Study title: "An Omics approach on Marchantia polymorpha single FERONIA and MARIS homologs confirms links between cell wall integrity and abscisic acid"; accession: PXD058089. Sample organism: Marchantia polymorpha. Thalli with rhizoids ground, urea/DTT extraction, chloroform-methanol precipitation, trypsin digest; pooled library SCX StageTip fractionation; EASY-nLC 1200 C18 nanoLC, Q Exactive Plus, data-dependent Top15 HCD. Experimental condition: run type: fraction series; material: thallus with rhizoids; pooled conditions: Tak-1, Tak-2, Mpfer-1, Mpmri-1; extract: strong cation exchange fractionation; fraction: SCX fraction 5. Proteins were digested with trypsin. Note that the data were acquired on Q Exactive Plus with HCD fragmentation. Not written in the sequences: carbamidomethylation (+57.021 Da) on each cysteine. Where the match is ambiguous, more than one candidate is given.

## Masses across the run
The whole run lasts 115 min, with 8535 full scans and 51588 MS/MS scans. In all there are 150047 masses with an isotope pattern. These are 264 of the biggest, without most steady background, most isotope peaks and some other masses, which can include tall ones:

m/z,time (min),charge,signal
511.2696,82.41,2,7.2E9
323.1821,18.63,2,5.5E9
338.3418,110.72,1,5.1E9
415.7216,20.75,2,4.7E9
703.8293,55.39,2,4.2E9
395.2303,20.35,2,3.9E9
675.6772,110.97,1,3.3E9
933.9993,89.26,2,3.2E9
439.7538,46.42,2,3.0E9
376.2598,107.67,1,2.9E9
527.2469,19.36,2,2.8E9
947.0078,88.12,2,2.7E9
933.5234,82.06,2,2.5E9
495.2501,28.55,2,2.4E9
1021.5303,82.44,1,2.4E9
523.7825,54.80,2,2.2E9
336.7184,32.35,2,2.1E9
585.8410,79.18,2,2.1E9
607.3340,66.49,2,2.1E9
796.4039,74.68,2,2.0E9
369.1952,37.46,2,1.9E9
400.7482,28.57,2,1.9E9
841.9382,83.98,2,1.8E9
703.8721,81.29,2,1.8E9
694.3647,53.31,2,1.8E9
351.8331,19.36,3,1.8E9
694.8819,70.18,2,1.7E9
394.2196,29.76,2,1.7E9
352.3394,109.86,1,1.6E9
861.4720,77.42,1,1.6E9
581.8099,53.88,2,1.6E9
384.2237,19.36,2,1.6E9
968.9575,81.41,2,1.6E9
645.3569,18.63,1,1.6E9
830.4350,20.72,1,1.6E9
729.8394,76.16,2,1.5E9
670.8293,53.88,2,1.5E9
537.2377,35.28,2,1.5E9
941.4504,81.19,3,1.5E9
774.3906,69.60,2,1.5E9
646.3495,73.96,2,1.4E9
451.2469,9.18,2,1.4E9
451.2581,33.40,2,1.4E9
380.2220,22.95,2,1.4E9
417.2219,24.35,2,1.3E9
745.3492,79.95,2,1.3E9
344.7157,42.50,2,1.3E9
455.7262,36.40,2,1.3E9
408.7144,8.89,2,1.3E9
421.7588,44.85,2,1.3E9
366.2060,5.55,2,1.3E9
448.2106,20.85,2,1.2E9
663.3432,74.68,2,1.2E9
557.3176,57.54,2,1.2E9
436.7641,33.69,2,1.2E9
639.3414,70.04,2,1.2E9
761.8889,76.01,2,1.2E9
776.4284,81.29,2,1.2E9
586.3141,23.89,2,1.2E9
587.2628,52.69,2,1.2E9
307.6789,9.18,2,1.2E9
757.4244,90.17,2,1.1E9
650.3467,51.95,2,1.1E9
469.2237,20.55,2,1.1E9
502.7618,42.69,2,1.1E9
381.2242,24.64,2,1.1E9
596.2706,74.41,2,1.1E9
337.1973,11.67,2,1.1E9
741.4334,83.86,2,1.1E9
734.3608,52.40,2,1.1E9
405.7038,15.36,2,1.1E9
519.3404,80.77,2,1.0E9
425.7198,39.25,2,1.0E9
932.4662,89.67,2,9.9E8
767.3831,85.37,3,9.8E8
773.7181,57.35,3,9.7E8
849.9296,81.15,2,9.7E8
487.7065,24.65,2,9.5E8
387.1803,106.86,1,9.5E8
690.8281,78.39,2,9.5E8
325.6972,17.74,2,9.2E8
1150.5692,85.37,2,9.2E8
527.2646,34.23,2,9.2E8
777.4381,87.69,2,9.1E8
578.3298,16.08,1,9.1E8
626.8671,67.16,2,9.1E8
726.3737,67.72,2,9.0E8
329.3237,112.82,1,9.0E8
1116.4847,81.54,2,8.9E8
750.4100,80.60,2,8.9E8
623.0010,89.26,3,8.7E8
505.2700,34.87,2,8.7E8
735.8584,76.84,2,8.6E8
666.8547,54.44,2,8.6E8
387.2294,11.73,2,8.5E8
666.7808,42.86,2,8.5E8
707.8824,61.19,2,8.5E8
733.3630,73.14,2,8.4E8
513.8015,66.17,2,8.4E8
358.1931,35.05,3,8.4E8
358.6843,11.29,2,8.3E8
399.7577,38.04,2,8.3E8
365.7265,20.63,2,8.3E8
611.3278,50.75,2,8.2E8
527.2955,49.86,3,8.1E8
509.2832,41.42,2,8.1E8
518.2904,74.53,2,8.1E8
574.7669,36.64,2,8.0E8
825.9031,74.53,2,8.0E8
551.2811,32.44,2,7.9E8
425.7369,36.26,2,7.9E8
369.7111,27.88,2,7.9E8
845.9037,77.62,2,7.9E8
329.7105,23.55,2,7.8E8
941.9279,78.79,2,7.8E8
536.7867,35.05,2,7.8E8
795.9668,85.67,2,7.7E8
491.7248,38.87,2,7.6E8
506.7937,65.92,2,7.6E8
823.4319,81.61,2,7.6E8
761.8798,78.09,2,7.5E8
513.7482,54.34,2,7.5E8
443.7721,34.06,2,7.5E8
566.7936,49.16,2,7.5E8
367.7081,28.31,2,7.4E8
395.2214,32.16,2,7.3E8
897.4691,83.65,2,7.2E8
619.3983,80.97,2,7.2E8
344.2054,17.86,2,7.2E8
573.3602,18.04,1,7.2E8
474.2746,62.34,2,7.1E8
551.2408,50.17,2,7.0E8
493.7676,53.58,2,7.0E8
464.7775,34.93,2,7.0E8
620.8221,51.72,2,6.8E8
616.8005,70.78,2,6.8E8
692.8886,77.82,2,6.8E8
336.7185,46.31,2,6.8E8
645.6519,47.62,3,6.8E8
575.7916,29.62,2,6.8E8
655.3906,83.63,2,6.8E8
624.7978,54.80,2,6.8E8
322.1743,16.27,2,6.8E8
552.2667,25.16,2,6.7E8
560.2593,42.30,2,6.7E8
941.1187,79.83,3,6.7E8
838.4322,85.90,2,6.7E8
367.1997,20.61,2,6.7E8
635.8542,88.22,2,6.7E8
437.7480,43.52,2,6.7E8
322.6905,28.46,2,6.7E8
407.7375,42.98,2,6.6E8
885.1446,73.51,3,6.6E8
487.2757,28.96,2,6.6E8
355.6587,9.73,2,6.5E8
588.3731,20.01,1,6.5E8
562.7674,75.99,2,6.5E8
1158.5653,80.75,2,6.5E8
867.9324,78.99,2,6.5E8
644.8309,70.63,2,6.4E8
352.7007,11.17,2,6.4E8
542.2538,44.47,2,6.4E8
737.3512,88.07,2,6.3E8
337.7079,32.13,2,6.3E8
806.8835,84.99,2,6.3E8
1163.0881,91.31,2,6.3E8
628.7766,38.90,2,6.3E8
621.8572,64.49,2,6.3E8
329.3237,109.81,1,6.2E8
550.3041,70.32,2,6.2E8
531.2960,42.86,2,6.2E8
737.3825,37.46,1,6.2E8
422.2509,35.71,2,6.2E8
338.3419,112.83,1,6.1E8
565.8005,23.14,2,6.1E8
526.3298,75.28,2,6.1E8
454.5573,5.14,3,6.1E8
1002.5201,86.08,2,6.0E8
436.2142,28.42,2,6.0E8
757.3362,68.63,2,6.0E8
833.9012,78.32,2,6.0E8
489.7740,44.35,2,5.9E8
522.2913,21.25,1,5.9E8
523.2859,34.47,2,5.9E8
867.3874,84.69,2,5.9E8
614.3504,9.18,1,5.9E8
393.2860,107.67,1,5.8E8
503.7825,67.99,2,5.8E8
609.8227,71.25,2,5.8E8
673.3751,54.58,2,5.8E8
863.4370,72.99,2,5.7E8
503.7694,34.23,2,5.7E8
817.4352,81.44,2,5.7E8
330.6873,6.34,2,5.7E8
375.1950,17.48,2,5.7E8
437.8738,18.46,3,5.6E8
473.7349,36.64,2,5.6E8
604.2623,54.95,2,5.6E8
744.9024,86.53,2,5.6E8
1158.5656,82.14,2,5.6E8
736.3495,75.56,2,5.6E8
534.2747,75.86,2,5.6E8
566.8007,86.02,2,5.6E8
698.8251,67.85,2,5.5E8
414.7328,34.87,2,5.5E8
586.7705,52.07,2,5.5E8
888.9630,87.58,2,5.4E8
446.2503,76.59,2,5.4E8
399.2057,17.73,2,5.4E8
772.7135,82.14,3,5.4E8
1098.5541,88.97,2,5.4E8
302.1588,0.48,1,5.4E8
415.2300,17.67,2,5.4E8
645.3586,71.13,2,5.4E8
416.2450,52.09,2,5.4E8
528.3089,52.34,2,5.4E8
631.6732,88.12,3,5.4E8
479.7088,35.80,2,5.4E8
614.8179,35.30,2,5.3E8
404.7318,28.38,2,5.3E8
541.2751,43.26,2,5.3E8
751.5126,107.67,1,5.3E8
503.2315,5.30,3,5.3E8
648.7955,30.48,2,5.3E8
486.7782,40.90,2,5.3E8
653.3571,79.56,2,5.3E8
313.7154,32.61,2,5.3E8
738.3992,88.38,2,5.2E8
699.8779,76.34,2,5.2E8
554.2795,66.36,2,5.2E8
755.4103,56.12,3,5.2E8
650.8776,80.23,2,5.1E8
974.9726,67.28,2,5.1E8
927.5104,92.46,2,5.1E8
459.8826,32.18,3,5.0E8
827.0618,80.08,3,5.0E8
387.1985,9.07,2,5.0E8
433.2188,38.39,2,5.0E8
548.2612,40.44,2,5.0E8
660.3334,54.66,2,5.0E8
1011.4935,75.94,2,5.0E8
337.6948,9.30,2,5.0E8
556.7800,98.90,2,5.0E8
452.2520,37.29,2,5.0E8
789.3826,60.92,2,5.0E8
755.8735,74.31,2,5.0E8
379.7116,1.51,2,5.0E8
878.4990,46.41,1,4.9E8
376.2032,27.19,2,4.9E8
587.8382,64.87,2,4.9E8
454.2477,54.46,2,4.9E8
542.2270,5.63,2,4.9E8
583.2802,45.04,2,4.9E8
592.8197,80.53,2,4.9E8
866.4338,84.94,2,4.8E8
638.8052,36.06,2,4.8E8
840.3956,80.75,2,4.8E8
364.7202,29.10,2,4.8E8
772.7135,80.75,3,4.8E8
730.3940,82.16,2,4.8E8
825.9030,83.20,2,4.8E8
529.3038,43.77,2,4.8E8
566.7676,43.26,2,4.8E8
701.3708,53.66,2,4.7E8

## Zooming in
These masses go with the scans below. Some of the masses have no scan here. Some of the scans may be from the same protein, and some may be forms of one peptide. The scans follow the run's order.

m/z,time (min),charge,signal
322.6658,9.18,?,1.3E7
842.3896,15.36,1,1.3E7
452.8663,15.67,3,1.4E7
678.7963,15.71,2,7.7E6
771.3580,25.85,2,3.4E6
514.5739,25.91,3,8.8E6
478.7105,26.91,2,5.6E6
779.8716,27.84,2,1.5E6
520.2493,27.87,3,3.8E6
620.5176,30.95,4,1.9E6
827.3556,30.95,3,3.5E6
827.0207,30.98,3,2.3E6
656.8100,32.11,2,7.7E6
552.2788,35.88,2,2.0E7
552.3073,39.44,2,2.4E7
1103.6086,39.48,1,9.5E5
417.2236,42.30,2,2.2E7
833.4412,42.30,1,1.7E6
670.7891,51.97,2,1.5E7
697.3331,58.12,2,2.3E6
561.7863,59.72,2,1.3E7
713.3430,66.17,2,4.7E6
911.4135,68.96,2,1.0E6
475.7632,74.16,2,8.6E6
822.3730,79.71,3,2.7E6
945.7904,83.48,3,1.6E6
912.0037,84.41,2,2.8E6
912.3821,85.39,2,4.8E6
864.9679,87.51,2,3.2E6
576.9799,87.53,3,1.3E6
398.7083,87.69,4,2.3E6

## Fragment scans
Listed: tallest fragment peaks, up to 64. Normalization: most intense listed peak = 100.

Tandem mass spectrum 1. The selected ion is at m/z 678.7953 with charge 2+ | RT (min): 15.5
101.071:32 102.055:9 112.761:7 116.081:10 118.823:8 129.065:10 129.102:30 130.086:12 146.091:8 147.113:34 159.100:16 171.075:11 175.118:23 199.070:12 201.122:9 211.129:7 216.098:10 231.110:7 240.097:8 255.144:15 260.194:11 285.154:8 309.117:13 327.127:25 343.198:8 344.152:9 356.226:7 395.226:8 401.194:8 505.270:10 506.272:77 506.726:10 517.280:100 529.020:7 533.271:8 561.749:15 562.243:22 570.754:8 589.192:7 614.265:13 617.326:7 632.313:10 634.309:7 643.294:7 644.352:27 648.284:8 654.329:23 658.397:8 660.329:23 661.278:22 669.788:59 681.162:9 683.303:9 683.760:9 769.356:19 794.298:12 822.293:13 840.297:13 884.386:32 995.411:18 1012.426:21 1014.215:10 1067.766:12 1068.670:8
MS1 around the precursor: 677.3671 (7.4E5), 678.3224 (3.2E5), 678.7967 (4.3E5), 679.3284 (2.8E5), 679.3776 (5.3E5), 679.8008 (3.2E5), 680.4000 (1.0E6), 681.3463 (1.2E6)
Leading candidate: ESQQDDHPCLK
Match probability: 99%
Alternative assignments: none found
Source protein: Glycosyltransferase (AXG93_2145s1990, A0A176VYL1)
Ions assigned:
101.07 immonium Q
102.06 a1
129.10 y1-H2O
130.09 y1-NH3
147.11 y1
199.07 b2-H2O
216.10 internal SQ
260.19 y2
327.13 b3-H2O
344.15 internal SQQ
506.73 y8²⁺
517.28 y4
561.75 y9-H2O²⁺
562.24 y9-NH3²⁺
570.75 y9²⁺
614.27 y10²⁺
654.33 y5
669.79 parent-H2O²⁺
769.36 y6
822.29 b7-H2O
840.30 b7
884.39 y7
995.41 y8-NH3
1012.43 y8

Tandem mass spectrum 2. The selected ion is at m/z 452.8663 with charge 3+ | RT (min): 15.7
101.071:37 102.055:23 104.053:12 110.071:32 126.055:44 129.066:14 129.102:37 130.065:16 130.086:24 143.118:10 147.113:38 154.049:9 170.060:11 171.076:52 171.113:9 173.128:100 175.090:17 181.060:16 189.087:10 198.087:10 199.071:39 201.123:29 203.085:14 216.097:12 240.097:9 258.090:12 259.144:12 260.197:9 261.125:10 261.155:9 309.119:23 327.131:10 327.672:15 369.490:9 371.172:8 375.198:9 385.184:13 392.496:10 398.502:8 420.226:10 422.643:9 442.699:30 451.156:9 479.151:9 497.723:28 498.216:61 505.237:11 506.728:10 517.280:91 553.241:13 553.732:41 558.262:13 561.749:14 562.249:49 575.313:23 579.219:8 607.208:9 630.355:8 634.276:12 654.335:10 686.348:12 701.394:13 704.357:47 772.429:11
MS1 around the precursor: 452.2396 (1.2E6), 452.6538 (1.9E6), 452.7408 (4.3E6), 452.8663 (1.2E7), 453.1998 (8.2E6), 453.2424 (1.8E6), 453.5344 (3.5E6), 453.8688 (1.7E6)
Same neutral mass as scan 1, in a different charge state and at about the same time. The peaks in common include scan 1's y1, y2, y4, y5 and y8²⁺.
Leading candidate: ESQQDDHPCLK
Match probability: 99%
Alternative assignments: none found
Source protein: Glycosyltransferase (AXG93_2145s1990, A0A176VYL1)
Ions assigned:
101.07 immonium Q
102.06 a1
110.07 immonium H
129.10 y1-H2O
130.09 y1-NH3
147.11 y1
189.09 a2
199.07 b2-H2O
259.14 y4²⁺
260.20 y2
327.13 b3-H2O
327.67 y5²⁺
371.17 internal PCL
385.18 y6²⁺
420.23 y3
442.70 y7²⁺
497.72 y8-H2O²⁺
498.22 y8-NH3²⁺
506.73 y8²⁺
517.28 y4
561.75 y9-H2O²⁺
562.25 y9-NH3²⁺
654.34 y5
Another precursor seems to contribute: SLETVNGGK/2 at m/z 452.74, with b2 201.12, y3 261.16, y4 375.20, y6 575.31, y7 704.36

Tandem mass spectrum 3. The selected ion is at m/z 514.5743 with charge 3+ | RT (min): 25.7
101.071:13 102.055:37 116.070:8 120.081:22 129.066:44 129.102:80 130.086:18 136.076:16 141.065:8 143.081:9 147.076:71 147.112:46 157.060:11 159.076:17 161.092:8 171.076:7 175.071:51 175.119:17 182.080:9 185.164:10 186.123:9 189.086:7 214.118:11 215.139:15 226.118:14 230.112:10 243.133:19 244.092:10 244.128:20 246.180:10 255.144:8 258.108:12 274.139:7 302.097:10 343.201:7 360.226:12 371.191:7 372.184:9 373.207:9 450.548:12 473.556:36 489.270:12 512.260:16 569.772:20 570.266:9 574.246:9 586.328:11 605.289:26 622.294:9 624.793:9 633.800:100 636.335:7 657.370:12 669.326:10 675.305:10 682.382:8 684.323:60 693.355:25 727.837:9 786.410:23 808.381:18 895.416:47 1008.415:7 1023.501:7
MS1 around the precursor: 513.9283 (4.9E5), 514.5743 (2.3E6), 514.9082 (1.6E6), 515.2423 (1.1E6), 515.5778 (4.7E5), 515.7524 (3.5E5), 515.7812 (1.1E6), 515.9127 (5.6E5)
Leading candidate: SSTGADKSDGFENVK
Match probability: 99%
Alternative assignments: none found
Source protein: Uncharacterized protein (AXG93_4324s1310, A0A176VZX2)
Ions assigned:
101.07 internal GA-CO
102.06 immonium E
120.08 immonium F
129.07 internal GA
129.10 y1-H2O
130.09 y1-NH3
141.07 internal TG-H2O
147.08 a2
147.11 y1
157.06 b2-H2O
159.08 internal TG
161.09 internal ST-CO
171.08 internal ST-H2O
175.07 b2
186.12 internal NV-CO
189.09 internal ST
214.12 internal NV
230.11 internal TGA
244.09 internal EN
244.13 internal DK
246.18 y2
258.11 b3-H2O
343.20 y3-NH3
360.23 y3
372.18 internal GADK
489.27 y4
512.26 y9²⁺
569.77 y10²⁺
605.29 y11²⁺
624.79 y12-H2O²⁺
633.80 y12²⁺
636.34 y5
684.32 y13²⁺
693.36 y6
727.84 y14²⁺
808.38 y7
895.42 y8
1023.50 y9

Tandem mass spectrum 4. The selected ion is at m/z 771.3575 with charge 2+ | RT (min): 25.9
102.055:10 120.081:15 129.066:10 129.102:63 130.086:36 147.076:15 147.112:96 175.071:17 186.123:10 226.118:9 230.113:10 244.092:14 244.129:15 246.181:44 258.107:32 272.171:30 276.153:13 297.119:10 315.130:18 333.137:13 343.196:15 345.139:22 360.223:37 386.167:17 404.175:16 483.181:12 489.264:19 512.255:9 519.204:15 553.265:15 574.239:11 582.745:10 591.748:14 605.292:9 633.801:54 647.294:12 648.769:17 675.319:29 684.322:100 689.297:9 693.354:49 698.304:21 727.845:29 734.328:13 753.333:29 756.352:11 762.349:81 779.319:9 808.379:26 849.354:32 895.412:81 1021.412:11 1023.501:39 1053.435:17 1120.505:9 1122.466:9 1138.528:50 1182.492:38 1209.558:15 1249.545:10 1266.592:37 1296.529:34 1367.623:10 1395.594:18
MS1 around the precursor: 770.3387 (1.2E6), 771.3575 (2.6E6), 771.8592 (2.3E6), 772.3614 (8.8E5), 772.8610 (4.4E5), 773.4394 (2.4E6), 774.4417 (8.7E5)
The same neutral mass as scan 3, at another charge and at about the same time. The peaks in common include that scan's y7, y8, y9, y9²⁺, y11²⁺, y12²⁺, y13²⁺ and y14²⁺.
Leading candidate: SSTGADKSDGFENVK
Match probability: 99%
Alternative assignments: none found
Source protein: Uncharacterized protein (AXG93_4324s1310, A0A176VZX2)
Ions assigned:
102.06 immonium E
120.08 immonium F
129.07 internal GA
129.10 y1-H2O
130.09 y1-NH3
147.08 a2
147.11 y1
175.07 b2
230.11 internal TGA
244.09 internal EN
244.13 internal DK
246.18 y2
258.11 b3-H2O
315.13 b4-H2O
333.14 b4
343.20 y3-NH3
345.14 internal TGAD
360.22 y3
386.17 b5-H2O
404.18 b5
489.26 y4
512.26 y9²⁺
519.20 b6
582.75 b12-H2O²⁺
591.75 b12²⁺
605.29 y11²⁺
633.80 y12²⁺
647.29 b7
648.77 b13²⁺
675.32 y13-H2O²⁺
684.32 y13²⁺
689.30 b14-H2O²⁺
693.35 y6
698.30 b14²⁺
727.85 y14²⁺
734.33 b8
762.35 parent-H2O²⁺
808.38 y7
849.35 b9
895.41 y8
1023.50 y9
1053.44 b11
1138.53 y10
1182.49 b12
1209.56 y11
1266.59 y12
1296.53 b13
1367.62 y13
1395.59 b14

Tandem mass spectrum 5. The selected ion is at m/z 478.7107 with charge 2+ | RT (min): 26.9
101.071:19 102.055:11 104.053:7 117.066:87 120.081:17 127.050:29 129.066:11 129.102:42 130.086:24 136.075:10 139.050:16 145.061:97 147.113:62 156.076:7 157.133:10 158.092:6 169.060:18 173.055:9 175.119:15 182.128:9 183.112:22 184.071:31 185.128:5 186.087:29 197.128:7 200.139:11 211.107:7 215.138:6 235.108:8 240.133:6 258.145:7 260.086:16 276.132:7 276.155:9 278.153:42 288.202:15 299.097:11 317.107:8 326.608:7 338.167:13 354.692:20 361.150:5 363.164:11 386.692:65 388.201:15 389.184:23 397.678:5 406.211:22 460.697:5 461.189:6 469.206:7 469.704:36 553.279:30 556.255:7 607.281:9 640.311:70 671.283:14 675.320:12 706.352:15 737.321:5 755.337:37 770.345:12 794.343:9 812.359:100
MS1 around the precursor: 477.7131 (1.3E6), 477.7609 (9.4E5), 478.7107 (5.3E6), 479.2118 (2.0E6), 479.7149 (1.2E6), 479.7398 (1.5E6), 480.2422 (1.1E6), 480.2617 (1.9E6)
Leading candidate: GSGDSFQMK
Match probability: 99%
Alternative assignments: none found
Source protein: Altered inheritance of mitochondria protein 24, mitochondrial (Mp_7g15440, A0AAF6BZW3)
Ions assigned:
101.07 immonium Q
104.05 immonium M
117.07 a2
120.08 immonium F
127.05 b2-H2O
129.10 y1-H2O
130.09 y1-NH3
145.06 b2
147.11 y1
173.06 internal GD
184.07 b3-H2O
235.11 internal SF
260.09 internal SGD
276.13 internal FQ
278.15 y2
299.10 b4-H2O
317.11 b4
363.16 internal SFQ
388.20 y3-H2O
389.18 y3-NH3
397.68 y7-H2O²⁺
406.21 y3
469.70 parent-H2O²⁺
553.28 y4
640.31 y5
737.32 y6-H2O
755.34 y6
794.34 y7-H2O
812.36 y7

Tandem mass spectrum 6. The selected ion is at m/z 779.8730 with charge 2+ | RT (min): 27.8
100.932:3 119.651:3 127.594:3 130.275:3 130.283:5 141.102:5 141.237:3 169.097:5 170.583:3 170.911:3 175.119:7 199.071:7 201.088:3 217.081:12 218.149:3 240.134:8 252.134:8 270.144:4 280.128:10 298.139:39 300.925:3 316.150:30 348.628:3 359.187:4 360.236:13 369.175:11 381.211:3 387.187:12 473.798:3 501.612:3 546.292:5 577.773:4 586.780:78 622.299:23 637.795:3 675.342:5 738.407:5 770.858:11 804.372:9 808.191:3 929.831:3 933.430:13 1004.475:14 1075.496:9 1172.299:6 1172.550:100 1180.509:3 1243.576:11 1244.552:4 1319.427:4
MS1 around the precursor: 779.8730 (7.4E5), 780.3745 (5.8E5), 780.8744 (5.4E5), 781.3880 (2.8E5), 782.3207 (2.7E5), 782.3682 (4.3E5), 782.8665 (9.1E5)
Leading candidate: ESVAPAAEEEADGKR
Match probability: 99%
Alternative assignments: none found
Source protein: Sas10 C-terminal domain-containing protein (Mp_4g18120, A0AAF6BB54)
Ions assigned:
141.10 internal AP-CO
169.10 internal AP
175.12 y1
199.07 b2-H2O
201.09 internal AE
217.08 b2
240.13 internal APA
298.14 b3-H2O
316.15 b3
360.24 y3
369.18 b4-H2O
387.19 b4
546.29 y5
577.77 y11-H2O²⁺
586.78 y11²⁺
622.30 y12²⁺
675.34 y6
770.86 parent-H2O²⁺
933.43 y8
1004.48 y9
1075.50 y10
1172.55 y11
1243.58 y12

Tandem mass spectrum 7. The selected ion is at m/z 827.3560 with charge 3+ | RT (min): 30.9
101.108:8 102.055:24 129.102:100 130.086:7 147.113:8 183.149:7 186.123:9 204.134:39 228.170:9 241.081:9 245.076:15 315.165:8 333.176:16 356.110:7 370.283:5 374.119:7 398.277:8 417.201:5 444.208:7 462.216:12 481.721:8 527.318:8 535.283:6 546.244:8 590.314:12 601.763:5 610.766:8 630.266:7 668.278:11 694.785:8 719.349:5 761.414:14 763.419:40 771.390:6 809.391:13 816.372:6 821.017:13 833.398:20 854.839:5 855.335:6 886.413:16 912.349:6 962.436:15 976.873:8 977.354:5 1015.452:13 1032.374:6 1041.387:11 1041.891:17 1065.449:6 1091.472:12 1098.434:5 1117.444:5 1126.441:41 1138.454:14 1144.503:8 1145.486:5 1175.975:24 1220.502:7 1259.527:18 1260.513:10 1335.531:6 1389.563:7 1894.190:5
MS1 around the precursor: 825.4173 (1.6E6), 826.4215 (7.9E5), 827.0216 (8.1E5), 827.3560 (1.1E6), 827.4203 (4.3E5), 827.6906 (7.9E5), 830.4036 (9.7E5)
Leading candidate: KVGIEEDDEEDEEENEKEEGK picked at isotope +1
Match probability: 99%
Alternative assignments: none found
Source protein: Sas10 C-terminal domain-containing protein (Mp_4g18120, A0AAF6BB54)
Ions assigned:
101.11 a1
102.06 immonium E
129.10 y1-H2O
130.09 y1-NH3
147.11 y1
186.12 y2-H2O
204.13 y2
228.17 b2
245.08 internal ED
315.17 y3-H2O
333.18 y3
356.11 internal EED-H2O
370.28 a4
374.12 internal EED
398.28 b4
417.20 y7²⁺
444.21 y4-H2O
462.22 y4
481.72 y8²⁺
527.32 b5
546.24 y9²⁺
590.31 y5
601.76 y10-H2O²⁺
610.77 y10²⁺
630.27 b11²⁺
668.28 y11²⁺
694.79 b12²⁺
719.35 y6
771.39 b7
816.37 y7-NH3
821.02 parent-H2O³⁺
833.40 y7
854.84 y14²⁺
855.34 y14²⁺ isotope
886.41 b8
912.35 y15²⁺
962.44 y8
976.87 y16²⁺
1015.45 b9
1032.37 y17-H2O²⁺
1041.39 y17²⁺
1041.89 y17²⁺ isotope
1091.47 y9
1117.44 y19-H2O²⁺
1126.44 y19²⁺
1138.45 b19²⁺
1144.50 b10
1175.98 y20²⁺
1259.53 b11
1335.53 y11

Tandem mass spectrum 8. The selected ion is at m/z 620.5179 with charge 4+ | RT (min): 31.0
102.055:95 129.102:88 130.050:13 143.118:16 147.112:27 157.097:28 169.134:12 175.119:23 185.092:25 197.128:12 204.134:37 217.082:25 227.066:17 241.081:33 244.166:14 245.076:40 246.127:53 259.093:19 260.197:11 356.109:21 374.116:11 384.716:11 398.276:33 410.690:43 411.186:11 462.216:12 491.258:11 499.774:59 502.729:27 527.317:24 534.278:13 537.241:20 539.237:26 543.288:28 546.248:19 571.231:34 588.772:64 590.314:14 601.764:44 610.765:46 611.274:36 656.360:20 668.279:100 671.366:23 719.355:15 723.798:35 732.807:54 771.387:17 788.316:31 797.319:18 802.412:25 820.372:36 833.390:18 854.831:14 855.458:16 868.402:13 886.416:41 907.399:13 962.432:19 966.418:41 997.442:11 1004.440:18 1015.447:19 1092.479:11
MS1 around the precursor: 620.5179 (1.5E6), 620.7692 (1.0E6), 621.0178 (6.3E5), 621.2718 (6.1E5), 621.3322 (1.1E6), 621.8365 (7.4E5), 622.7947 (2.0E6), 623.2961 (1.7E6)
Leading candidate: KVGIEEDDEEDEEENEKEEGK
Match probability: 99%
Alternative assignments: none found
Source protein: Sas10 C-terminal domain-containing protein (Mp_4g18120, A0AAF6BB54)
Ions assigned:
102.06 immonium E
129.10 y1-H2O
147.11 y1
204.13 y2
356.11 internal EED-H2O
374.12 internal EED
398.28 b4
462.22 y4
527.32 b5
537.24 y9-H2O²⁺
546.25 y9²⁺
590.31 y5
601.76 y10-H2O²⁺
610.77 y10²⁺
656.36 b6
668.28 y11²⁺
719.36 y6
723.80 y12-H2O²⁺
732.81 y12²⁺
771.39 b7
788.32 y13-H2O²⁺
797.32 y13²⁺
833.39 y7
854.83 y14²⁺
868.40 b8-H2O
886.42 b8
962.43 y8
997.44 b9-H2O
1015.45 b9

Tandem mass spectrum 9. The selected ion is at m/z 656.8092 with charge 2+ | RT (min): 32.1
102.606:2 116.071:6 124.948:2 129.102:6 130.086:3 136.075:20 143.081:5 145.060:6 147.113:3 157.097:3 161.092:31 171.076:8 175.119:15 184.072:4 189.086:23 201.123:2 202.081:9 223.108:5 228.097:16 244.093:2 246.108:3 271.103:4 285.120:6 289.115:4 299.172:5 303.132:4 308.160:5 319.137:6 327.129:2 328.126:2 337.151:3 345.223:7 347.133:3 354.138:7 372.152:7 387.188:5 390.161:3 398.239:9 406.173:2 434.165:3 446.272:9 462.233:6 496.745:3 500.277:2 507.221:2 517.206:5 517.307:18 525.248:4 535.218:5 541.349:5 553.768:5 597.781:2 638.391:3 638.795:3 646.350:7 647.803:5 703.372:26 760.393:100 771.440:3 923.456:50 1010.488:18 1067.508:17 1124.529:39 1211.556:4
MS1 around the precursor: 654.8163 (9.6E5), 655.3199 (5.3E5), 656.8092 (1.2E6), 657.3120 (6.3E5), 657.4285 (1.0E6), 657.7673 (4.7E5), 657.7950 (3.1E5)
Leading candidate: TSGGSYGGEATGIR
Match probability: 99%
Alternative assignments: none found
Source protein: Sas10 C-terminal domain-containing protein (Mp_4g18120, A0AAF6BB54)
Ions assigned:
136.08 immonium Y
145.06 internal SG
161.09 a2
171.08 b2-H2O
175.12 y1
184.07 internal SGG-H2O
189.09 b2
202.08 internal SGG
228.10 b3-H2O
244.09 internal GGE
246.11 b3
285.12 b4-H2O
289.12 internal SGGS
303.13 b4
345.22 y3
372.15 b5-H2O
390.16 b5
446.27 y4
462.23 y9²⁺
496.75 y10-H2O²⁺
500.28 y5-NH3
517.31 y5
525.25 y11-H2O²⁺
535.22 b6-H2O
553.77 y12-H2O²⁺
646.35 y6
647.80 parent-H2O²⁺
703.37 y7
760.39 y8
923.46 y9
1010.49 y10
1067.51 y11
1124.53 y12
1211.56 y13

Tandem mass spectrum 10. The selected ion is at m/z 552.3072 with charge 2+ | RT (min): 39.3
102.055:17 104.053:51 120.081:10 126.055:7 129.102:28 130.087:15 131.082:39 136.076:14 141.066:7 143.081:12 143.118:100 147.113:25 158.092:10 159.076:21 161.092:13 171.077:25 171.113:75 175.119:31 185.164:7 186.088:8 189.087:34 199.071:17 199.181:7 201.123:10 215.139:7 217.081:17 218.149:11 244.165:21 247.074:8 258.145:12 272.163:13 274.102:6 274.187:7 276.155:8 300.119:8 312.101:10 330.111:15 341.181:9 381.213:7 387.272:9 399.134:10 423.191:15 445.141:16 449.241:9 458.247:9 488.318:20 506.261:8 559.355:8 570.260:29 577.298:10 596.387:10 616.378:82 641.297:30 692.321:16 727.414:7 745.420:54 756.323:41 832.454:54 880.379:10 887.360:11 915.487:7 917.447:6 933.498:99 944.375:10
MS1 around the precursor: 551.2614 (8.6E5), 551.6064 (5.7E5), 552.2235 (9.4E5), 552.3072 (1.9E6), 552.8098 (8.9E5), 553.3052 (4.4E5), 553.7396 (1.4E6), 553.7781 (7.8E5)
Leading candidate: AVTSEGATLVR
Match probability: 99%
Alternative assignments: none found
Source protein: Altered inheritance of mitochondria protein 24, mitochondrial (Mp_7g15440, A0AAF6BZW3)
Ions assigned:
102.06 immonium E
143.12 a2
158.09 y1-NH3
161.09 internal TS-CO
171.08 internal TS-H2O
171.11 b2
175.12 y1
189.09 internal TS
199.07 internal SE-H2O
201.12 internal VT
215.14 internal TL
217.08 internal SE
244.17 a3
272.16 b3
274.10 internal SEG
274.19 y2
341.18 b4-H2O
387.27 y3
458.25 y9-H2O²⁺
488.32 y4
559.36 y5
616.38 y6
727.41 y7-H2O
745.42 y7
832.45 y8
915.49 y9-H2O
933.50 y9

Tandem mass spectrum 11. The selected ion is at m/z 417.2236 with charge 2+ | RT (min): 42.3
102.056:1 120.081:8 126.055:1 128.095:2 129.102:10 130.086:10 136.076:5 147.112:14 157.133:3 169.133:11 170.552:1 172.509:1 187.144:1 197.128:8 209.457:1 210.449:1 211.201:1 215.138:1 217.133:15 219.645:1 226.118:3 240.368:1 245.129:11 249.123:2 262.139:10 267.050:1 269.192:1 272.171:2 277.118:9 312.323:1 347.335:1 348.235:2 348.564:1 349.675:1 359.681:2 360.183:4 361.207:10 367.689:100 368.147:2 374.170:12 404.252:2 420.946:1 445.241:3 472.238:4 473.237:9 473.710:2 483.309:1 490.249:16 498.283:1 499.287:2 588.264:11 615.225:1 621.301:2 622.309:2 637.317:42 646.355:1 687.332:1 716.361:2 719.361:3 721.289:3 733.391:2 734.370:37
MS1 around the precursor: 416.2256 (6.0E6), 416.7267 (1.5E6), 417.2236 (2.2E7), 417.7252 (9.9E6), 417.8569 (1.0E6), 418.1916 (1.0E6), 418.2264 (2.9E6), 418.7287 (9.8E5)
Leading candidate: VPFEVDK
Match probability: 99%
Alternative assignments: none found
Source protein: Altered inheritance of mitochondria protein 24, mitochondrial (Mp_7g15440, A0AAF6BZW3)
Ions assigned:
102.06 immonium E
120.08 immonium F
129.10 y1-H2O
130.09 y1-NH3
147.11 y1
169.13 a2
197.13 b2
217.13 internal PF-CO
245.13 internal PF
249.12 internal FE-CO
262.14 y2
277.12 internal FE
361.21 y3
367.69 y6²⁺
374.17 internal PFE
445.24 a4
472.24 y4-H2O
473.24 b4
490.25 y4
588.26 internal PFEVD
637.32 y5
687.33 b6
716.36 y6-H2O
734.37 y6

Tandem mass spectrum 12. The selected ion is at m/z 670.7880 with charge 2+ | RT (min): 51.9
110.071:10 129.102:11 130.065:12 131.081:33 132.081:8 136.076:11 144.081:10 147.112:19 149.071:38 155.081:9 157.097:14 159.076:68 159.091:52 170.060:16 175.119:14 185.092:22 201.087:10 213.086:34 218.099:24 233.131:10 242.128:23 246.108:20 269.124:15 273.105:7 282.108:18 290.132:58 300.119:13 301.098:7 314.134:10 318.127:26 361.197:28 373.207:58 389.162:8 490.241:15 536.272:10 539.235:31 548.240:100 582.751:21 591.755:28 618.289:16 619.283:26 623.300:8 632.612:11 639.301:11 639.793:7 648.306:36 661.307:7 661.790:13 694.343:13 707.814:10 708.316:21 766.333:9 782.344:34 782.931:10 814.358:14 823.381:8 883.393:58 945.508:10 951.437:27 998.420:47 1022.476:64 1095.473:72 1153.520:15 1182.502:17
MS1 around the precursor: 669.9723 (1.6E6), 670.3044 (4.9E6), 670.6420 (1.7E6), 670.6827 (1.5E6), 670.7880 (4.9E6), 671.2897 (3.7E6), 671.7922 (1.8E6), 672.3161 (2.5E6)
Leading candidate: SASPDTYEEWR
Match probability: 90%
Alternative assignments: none found
Source protein: Carboxymethylenebutenolidase homolog (AXG93_1712s1090, A0A176W084)
Ions assigned:
131.08 a2
136.08 immonium Y
157.10 internal SP-CO
159.08 b2
159.09 immonium W
175.12 y1
185.09 internal SP
213.09 internal PD
246.11 b3
282.11 internal SPD-H2O
300.12 internal SPD
314.13 internal PDT
361.20 y2
490.24 y3
539.24 y8-H2O²⁺
548.24 y8²⁺
582.75 y9-H2O²⁺
591.76 y9²⁺
619.28 y4
661.79 parent-H2O²⁺
782.34 y5
883.39 y6
998.42 y7
1095.47 y8
1182.50 y9

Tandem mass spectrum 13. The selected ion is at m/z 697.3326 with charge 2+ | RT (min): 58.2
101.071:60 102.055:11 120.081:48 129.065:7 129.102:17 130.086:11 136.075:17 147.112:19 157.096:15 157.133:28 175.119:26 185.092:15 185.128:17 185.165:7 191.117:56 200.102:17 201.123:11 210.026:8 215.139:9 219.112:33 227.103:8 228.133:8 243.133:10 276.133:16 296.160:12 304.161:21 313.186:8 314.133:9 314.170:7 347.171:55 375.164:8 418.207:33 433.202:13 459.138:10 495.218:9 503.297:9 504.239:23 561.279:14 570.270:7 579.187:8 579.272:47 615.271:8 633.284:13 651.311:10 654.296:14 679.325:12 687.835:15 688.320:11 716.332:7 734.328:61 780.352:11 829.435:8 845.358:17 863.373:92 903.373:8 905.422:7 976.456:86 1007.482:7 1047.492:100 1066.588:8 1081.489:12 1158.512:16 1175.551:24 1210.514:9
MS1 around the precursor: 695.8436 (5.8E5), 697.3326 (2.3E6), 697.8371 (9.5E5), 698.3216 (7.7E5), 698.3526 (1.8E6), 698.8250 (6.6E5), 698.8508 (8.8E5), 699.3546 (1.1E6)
Leading candidate: AFQALETEAEER
Match probability: 99%
Alternative assignments: none found
Source protein: Uncharacterized protein (AXG93_4324s1310, A0A176VZX2)
Ions assigned:
101.07 immonium Q
102.06 immonium E
120.08 immonium F
157.13 internal AL-CO
175.12 y1
185.13 internal AL
191.12 a2
200.10 internal QA
215.14 internal LE-CO
219.11 b2
243.13 internal LE
276.13 internal FQ
296.16 internal ALE-H2O
304.16 y2
313.19 internal QAL
314.17 internal ALE
347.17 b3
418.21 b4
433.20 y3
504.24 y4
579.27 y10-H2O²⁺
615.27 y5-H2O
633.28 y5
688.32 parent-H2O²⁺
734.33 y6
845.36 y7-H2O
863.37 y7
976.46 y8
1047.49 y9
1175.55 y10
Another precursor seems to contribute: SPEGMLEGVSNM(ox)K/2 at m/z 697.82, with y1 147.11, b2 185.09, b3 314.13, y4 495.22, y6 651.31, y7 780.35

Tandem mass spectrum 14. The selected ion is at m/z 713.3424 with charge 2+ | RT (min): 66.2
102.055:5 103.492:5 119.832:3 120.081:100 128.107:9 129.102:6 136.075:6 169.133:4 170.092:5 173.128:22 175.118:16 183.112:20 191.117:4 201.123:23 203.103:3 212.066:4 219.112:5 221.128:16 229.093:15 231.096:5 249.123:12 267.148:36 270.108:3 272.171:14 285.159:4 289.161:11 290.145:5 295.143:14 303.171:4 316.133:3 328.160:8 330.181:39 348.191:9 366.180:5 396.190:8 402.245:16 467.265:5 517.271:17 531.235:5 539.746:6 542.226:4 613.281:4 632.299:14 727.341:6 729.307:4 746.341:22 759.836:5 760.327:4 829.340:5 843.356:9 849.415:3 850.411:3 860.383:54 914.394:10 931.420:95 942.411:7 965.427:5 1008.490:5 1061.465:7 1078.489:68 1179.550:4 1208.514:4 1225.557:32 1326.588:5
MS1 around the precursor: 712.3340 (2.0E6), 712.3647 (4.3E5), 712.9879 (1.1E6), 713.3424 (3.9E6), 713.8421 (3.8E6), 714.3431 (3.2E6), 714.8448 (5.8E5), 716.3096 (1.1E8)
Leading candidate: VTFFANNDDINR
Match probability: 99%
Alternative assignments: none found
Source protein: Glycosyltransferase (AXG93_2145s1990, A0A176VYL1)
Ions assigned:
120.08 immonium F
173.13 a2
175.12 y1
183.11 b2-H2O
191.12 internal FA-CO
201.12 b2
219.11 internal FA
221.13 internal TF-CO
229.09 internal NN
249.12 internal TF
267.15 internal FF-CO
289.16 y2
295.14 internal FF
330.18 b3-H2O
348.19 b3
366.18 internal FFA
396.19 internal TFF
402.25 y3
517.27 y4
531.24 y9-NH3²⁺
539.75 y9²⁺
613.28 y10²⁺
632.30 y5
729.31 y6-NH3
746.34 y6
843.36 y7-NH3
860.38 y7
914.39 y8-NH3
931.42 y8
1061.47 y9-NH3
1078.49 y9
1225.56 y10

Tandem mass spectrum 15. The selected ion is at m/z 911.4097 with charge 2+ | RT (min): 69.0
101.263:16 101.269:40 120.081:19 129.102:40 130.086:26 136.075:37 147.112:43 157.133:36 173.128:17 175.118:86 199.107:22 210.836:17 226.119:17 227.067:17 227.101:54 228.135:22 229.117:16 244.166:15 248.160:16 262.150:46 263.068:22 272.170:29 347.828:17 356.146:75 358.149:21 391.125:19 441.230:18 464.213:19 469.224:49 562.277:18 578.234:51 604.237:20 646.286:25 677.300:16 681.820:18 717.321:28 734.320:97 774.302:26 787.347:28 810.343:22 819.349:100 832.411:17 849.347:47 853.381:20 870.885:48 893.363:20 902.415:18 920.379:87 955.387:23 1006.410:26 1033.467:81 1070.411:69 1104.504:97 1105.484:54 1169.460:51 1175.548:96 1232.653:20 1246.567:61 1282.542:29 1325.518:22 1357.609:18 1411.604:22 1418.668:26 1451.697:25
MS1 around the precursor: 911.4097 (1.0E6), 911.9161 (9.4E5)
Leading candidate: ALDM(ox)QAAALADGVGGCER picked at isotope +1
Match probability: 70%
Alternative assignments: ALDM(ox)Q(deam)AAALADGVGGCER [20%]
Deamidation and a 13C precursor both add about 1 Da.
Source protein: Glycosyltransferase (AXG93_2145s1990, A0A176VYL1)
Ions assigned, assuming the first:
157.13 a2
175.12 y1
391.13 internal DM(ox)Q
578.23 y5
646.29 b6
677.30 y6
717.32 b7
734.32 y7
810.34 y16-NH3²⁺
849.35 y8
920.38 y9
1033.47 y10
1104.50 y11
1175.55 y12
1246.57 y13
1357.61 y14-NH3

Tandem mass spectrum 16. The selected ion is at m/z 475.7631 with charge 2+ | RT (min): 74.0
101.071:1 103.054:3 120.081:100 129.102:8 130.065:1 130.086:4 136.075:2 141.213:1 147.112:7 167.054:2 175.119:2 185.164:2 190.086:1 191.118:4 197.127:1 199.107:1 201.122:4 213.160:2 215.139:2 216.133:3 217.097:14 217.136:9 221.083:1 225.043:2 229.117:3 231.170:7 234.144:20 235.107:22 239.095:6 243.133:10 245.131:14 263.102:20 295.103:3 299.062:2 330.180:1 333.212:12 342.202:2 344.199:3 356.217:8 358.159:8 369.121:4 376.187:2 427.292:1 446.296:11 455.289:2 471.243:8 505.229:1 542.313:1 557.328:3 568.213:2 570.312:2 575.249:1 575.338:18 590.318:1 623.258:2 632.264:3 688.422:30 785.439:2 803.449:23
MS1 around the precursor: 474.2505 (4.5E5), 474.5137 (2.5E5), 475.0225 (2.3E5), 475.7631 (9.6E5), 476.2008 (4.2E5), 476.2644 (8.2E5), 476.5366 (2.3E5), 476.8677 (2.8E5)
Leading candidate: FDIELVSK
Match probability: 99%
Alternative assignments: none found
Source protein: Carboxymethylenebutenolidase homolog (AXG93_1712s1090, A0A176W084)
Ions assigned:
120.08 immonium F
129.10 y1-H2O
130.09 y1-NH3
147.11 y1
185.16 internal LV-CO
201.12 internal DI-CO
213.16 internal LV
215.14 y4-NH3²⁺
216.13 y2-H2O
229.12 internal DI
234.14 y2
235.11 a2
243.13 internal IE
263.10 b2
333.21 y3
342.20 internal ELV
356.22 internal IEL
358.16 internal DIE
376.19 b3
446.30 y4
471.24 internal DIEL
505.23 b4
557.33 y5-H2O
575.34 y5
688.42 y6
785.44 y7-H2O
803.45 y7

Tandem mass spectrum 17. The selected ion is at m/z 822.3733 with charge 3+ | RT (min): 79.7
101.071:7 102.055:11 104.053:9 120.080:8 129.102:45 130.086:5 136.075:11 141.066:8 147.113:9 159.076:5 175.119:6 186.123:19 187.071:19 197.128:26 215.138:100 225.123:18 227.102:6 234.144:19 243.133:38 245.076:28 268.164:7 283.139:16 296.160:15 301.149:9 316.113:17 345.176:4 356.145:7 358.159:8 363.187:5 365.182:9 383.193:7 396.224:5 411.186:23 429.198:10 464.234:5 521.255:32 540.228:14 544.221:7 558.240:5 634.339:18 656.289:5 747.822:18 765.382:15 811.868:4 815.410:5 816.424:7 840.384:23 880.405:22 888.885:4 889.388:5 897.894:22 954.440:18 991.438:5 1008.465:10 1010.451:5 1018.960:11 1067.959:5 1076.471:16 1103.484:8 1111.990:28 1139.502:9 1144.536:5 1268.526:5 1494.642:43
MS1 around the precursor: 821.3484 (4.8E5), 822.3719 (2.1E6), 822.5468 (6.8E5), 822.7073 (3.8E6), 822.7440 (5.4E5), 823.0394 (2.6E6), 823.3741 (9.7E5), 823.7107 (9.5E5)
Leading candidate: ELADELDGKPEEMQDMLGTESK
Match probability: 99%
Alternative assignments: none found
Source protein: Sas10 C-terminal domain-containing protein (Mp_4g18120, A0AAF6BB54)
Ions assigned:
101.07 immonium Q
102.06 a1
104.05 immonium M
129.10 y1-H2O
130.09 y1-NH3
141.07 internal GT-H2O
147.11 y1
159.08 internal GT
186.12 internal GK
187.07 internal AD
215.14 a2
225.12 b2-H2O
227.10 internal PE
234.14 y2
243.13 b2
245.08 internal DE
296.16 b3-H2O
301.15 internal DGK
316.11 internal ADE
345.18 y3-H2O
356.15 internal PEE
358.16 internal DEL
363.19 y3
383.19 y7²⁺
411.19 b4-H2O
429.20 b4
464.23 y4
521.26 y5
540.23 b5-H2O
558.24 b5
634.34 y6
747.82 y13²⁺
765.38 y7
811.87 y14²⁺
840.38 y15²⁺
880.41 y8
888.89 y16-H2O²⁺
889.39 y16-NH3²⁺
897.89 y16²⁺
954.44 y17²⁺
991.44 y9-NH3
1008.47 y9
1010.45 y18-NH3²⁺
1018.96 y18²⁺
1067.96 y19-NH3²⁺
1076.47 y19²⁺
1103.48 y20-NH3²⁺
1111.99 y20²⁺
1139.50 y10
1494.64 y13

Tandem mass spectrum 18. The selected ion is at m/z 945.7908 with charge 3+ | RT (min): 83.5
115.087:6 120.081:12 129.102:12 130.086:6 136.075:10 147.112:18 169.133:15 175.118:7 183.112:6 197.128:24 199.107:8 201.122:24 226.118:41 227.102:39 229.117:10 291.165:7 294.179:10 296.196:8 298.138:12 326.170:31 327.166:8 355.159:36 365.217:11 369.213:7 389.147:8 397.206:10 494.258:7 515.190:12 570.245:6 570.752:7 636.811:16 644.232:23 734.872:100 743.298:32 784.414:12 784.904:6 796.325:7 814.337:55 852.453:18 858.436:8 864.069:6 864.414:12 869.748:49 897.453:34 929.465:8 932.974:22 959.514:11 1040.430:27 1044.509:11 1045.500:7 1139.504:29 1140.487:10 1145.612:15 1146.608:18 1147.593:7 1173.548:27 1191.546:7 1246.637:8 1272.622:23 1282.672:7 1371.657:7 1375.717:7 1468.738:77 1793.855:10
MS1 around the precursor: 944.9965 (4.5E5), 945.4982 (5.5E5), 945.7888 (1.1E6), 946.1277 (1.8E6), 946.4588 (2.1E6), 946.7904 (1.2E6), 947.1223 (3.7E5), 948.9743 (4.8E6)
Leading candidate: EVPQECEVAPEVPVVEDANHLEAFK
Match probability: 99%
Alternative assignments: none found
Source protein: TRUD domain-containing protein (Mp_5g12950, A0AAF6BHS8)
Ions assigned:
120.08 immonium F
129.10 y1-H2O
130.09 y1-NH3
147.11 y1
169.13 internal VP-CO
183.11 y3²⁺
197.13 internal VP
199.11 internal PE-CO
201.12 a2
226.12 internal PQ
227.10 internal PE
229.12 b2
294.18 y2
296.20 internal VPV
298.14 internal APE
326.17 b3
355.16 internal PQE
365.22 y3
389.15 internal CEV
397.21 internal EVAP
494.26 y4
515.19 internal PQEC
636.81 y11²⁺
644.23 internal PQECE
734.87 y13²⁺
743.30 b6
784.41 y14²⁺
858.44 y7
869.75 y23³⁺
897.45 y16²⁺
932.97 y17²⁺
1044.51 y9
1139.50 b10
1173.55 y10
1272.62 y11
1468.74 y13

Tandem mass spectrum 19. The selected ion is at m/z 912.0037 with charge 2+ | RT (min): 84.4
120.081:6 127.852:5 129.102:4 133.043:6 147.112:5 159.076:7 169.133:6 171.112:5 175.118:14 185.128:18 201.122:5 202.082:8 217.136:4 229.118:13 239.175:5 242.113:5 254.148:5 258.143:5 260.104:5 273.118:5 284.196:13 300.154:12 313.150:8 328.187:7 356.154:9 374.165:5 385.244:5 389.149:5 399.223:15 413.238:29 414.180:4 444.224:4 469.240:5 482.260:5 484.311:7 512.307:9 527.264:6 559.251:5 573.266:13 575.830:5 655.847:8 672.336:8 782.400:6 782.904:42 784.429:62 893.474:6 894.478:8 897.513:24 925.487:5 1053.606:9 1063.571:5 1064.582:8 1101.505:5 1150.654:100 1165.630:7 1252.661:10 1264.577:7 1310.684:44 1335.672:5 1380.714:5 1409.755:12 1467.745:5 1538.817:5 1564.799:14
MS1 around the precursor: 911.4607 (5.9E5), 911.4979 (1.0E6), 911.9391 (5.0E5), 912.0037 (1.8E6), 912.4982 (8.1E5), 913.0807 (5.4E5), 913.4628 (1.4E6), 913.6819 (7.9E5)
Leading candidate: IAVEVCPGVIPGQLVDR picked at isotope +1
Match probability: 99%
Alternative assignments: none found
Source protein: Glycosyltransferase (AXG93_2145s1990, A0A176VYL1)
Ions assigned:
133.04 immonium C(cam)
171.11 internal AV
175.12 y1
185.13 b2
201.12 internal VE-CO
229.12 internal VE
254.15 internal PGV
260.10 internal VC
273.12 y2-NH3
284.20 b3
300.15 internal AVE
328.19 internal VEV
385.24 a4
389.15 internal EVC
399.22 internal AVEV
413.24 b4
414.18 internal VCPG
484.31 a5
512.31 b5
575.83 y11²⁺
655.85 y12²⁺
672.34 b6
784.43 y7
897.51 y8
925.49 b9
1053.61 y10
1150.65 y11
1310.68 y12
1409.76 y13

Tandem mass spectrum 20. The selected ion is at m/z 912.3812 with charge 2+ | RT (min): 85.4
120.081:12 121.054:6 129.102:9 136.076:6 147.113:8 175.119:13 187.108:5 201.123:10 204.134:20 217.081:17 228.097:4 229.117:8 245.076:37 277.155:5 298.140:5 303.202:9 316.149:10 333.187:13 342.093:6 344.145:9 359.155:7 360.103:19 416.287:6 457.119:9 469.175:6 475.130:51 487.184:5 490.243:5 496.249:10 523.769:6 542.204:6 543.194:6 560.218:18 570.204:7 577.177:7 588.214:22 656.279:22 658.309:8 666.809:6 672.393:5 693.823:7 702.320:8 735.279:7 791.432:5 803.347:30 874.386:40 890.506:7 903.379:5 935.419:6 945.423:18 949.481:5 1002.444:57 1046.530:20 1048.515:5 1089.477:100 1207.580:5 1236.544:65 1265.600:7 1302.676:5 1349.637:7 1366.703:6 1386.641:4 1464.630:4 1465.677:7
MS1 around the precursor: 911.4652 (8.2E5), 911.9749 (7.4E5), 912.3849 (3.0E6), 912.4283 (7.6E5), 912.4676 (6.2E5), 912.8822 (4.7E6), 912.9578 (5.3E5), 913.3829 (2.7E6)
Leading candidate: DEDDLFSGAAFCYGTR
Match probability: 99%
Alternative assignments: none found
Source protein: Carboxymethylenebutenolidase homolog (AXG93_1712s1090, A0A176W084)
Ions assigned:
120.08 immonium F
136.08 immonium Y
175.12 y1
201.12 internal DL-CO
217.08 a2
229.12 internal DL
245.08 b2
333.19 y3
342.09 b3-H2O
344.15 internal DDL
360.10 b3
457.12 b4-H2O
475.13 b4
496.25 y4
542.20 internal AFCY
560.22 a5
570.20 b5-H2O
588.21 b5
656.28 y5
666.81 y12-NH3²⁺
735.28 b6
803.35 y6
874.39 y7
903.38 parent-H2O²⁺
945.42 y8
1002.44 y9
1089.48 y10
1236.54 y11
1349.64 y12

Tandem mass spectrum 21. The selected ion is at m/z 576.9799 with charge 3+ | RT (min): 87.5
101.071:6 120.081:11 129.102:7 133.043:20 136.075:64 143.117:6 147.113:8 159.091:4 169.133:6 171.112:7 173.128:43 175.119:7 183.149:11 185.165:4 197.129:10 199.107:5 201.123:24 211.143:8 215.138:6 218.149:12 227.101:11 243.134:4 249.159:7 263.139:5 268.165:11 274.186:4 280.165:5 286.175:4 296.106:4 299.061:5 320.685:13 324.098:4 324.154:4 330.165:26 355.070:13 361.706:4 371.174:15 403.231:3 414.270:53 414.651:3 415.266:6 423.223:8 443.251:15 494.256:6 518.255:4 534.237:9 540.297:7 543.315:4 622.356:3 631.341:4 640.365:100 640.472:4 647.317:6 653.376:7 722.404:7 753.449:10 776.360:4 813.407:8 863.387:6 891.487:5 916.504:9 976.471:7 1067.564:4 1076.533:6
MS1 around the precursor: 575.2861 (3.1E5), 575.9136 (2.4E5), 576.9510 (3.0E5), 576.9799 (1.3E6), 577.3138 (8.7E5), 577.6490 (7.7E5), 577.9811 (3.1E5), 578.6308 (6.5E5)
Leading candidate: TVEIPLCYIPEPVAK
Match probability: 99%
Alternative assignments: none found
Source protein: Uncharacterized protein (AXG93_4324s1310, A0A176VZX2)
Ions assigned:
129.10 y1-H2O
133.04 immonium C(cam)
136.08 immonium Y
143.12 internal VA-CO
147.11 y1
169.13 internal PV-CO
171.11 internal VA
173.13 a2
183.15 internal IP-CO
197.13 internal PV
199.11 internal PE-CO
201.12 b2
211.14 internal IP
215.14 internal EI-CO
218.15 y2
227.10 internal PE
243.13 internal EI
268.17 internal PVA
296.11 internal CY-CO
320.69 y6²⁺
324.10 internal CY
324.15 internal PEP
330.17 b3
371.17 internal PLC
414.27 y4
423.22 internal PEPV
443.25 b4
494.26 internal PEPVA
534.24 internal PLCY
540.30 b5
543.32 y5
622.36 y6-H2O
640.37 y6
647.32 internal PLCYI
653.38 b6
753.45 y7
813.41 b7
916.50 y8
976.47 b8
1076.53 y9

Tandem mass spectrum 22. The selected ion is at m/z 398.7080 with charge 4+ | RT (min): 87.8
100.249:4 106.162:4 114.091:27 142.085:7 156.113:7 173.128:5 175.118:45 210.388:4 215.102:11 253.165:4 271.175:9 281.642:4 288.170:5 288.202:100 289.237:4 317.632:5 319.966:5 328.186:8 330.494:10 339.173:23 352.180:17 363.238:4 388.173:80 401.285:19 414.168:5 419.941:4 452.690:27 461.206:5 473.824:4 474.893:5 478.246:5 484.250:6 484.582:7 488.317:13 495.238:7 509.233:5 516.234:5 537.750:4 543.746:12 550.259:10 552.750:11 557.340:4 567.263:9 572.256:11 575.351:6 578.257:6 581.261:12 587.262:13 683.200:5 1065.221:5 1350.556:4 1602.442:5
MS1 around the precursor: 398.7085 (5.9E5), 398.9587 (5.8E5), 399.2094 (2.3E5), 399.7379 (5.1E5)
Leading candidate: unassigned

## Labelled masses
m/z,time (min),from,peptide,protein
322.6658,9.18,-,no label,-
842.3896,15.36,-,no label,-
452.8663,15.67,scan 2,ESQQDDHPCLK,Glycosyltransferase (A0A176VYL1)
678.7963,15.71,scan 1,ESQQDDHPCLK,Glycosyltransferase (A0A176VYL1)
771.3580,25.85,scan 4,SSTGADKSDGFENVK,Uncharacterized protein (A0A176VZX2)
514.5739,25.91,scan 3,SSTGADKSDGFENVK,Uncharacterized protein (A0A176VZX2)
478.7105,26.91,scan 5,GSGDSFQMK,"Altered inheritance of mitochondria protein 24, mitochondrial (A0AAF6BZW3)"
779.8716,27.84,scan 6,ESVAPAAEEEADGKR,Sas10 C-terminal domain-containing protein (A0AAF6BB54)
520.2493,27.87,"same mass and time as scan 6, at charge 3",ESVAPAAEEEADGKR,Sas10 C-terminal domain-containing protein (A0AAF6BB54)
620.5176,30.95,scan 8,KVGIEEDDEEDEEENEKEEGK,Sas10 C-terminal domain-containing protein (A0AAF6BB54)
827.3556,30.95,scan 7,KVGIEEDDEEDEEENEKEEGK picked at isotope +1,Sas10 C-terminal domain-containing protein (A0AAF6BB54)
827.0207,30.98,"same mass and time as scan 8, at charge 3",KVGIEEDDEEDEEENEKEEGK,Sas10 C-terminal domain-containing protein (A0AAF6BB54)
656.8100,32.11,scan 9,TSGGSYGGEATGIR,Sas10 C-terminal domain-containing protein (A0AAF6BB54)
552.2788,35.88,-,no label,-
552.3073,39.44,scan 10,AVTSEGATLVR,"Altered inheritance of mitochondria protein 24, mitochondrial (A0AAF6BZW3)"
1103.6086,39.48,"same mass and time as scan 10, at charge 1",AVTSEGATLVR,"Altered inheritance of mitochondria protein 24, mitochondrial (A0AAF6BZW3)"
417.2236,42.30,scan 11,VPFEVDK,"Altered inheritance of mitochondria protein 24, mitochondrial (A0AAF6BZW3)"
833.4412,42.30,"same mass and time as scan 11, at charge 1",VPFEVDK,"Altered inheritance of mitochondria protein 24, mitochondrial (A0AAF6BZW3)"
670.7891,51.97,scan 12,SASPDTYEEWR,Carboxymethylenebutenolidase homolog (A0A176W084)
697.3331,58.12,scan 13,AFQALETEAEER,Uncharacterized protein (A0A176VZX2)
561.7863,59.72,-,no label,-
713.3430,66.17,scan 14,VTFFANNDDINR,Glycosyltransferase (A0A176VYL1)
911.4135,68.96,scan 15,ALDM(ox)QAAALADGVGGCER picked at isotope +1 (uncertain),Glycosyltransferase (A0A176VYL1)
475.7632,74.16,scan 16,FDIELVSK,Carboxymethylenebutenolidase homolog (A0A176W084)
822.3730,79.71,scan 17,ELADELDGKPEEMQDMLGTESK,Sas10 C-terminal domain-containing protein (A0AAF6BB54)
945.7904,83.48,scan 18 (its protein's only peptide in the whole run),EVPQECEVAPEVPVVEDANHLEAFK,TRUD domain-containing protein (A0AAF6BHS8) (rests on one peptide)
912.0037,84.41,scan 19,IAVEVCPGVIPGQLVDR picked at isotope +1,Glycosyltransferase (A0A176VYL1)
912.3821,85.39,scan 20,DEDDLFSGAAFCYGTR,Carboxymethylenebutenolidase homolog (A0A176W084)
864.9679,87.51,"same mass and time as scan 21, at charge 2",TVEIPLCYIPEPVAK,Uncharacterized protein (A0A176VZX2)
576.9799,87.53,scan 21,TVEIPLCYIPEPVAK,Uncharacterized protein (A0A176VZX2)
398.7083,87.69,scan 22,no label,-

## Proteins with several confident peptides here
- Scans 1, 2, 14, 15 and 19: 4 peptides of Glycosyltransferase (AXG93_2145s1990, A0A176VYL1). These scans cover residues 44-55, 75-92, 275-285 and 421-437 of its 504 residues.
- Scans 3, 4, 13 and 21: 3 peptides of Uncharacterized protein (AXG93_4324s1310, A0A176VZX2). These scans cover residues 47-61, 66-77 and 204-218 of its 591 residues.
- Scans 5, 10 and 11: 3 peptides of Altered inheritance of mitochondria protein 24, mitochondrial (Mp_7g15440, A0AAF6BZW3). These scans cover residues 74-80, 136-146 and 273-281 of its 304 residues.
- Scans 6, 7, 8, 9 and 17: 4 peptides of Sas10 C-terminal domain-containing protein (Mp_4g18120, A0AAF6BB54). These scans cover residues 94-114, 420-441, 607-621 and 668-681 of its 692 residues.
- Scans 12, 16 and 20: 3 peptides of Carboxymethylenebutenolidase homolog (AXG93_1712s1090, A0A176W084). These scans cover residues 182-192 and 239-262 of its 339 residues.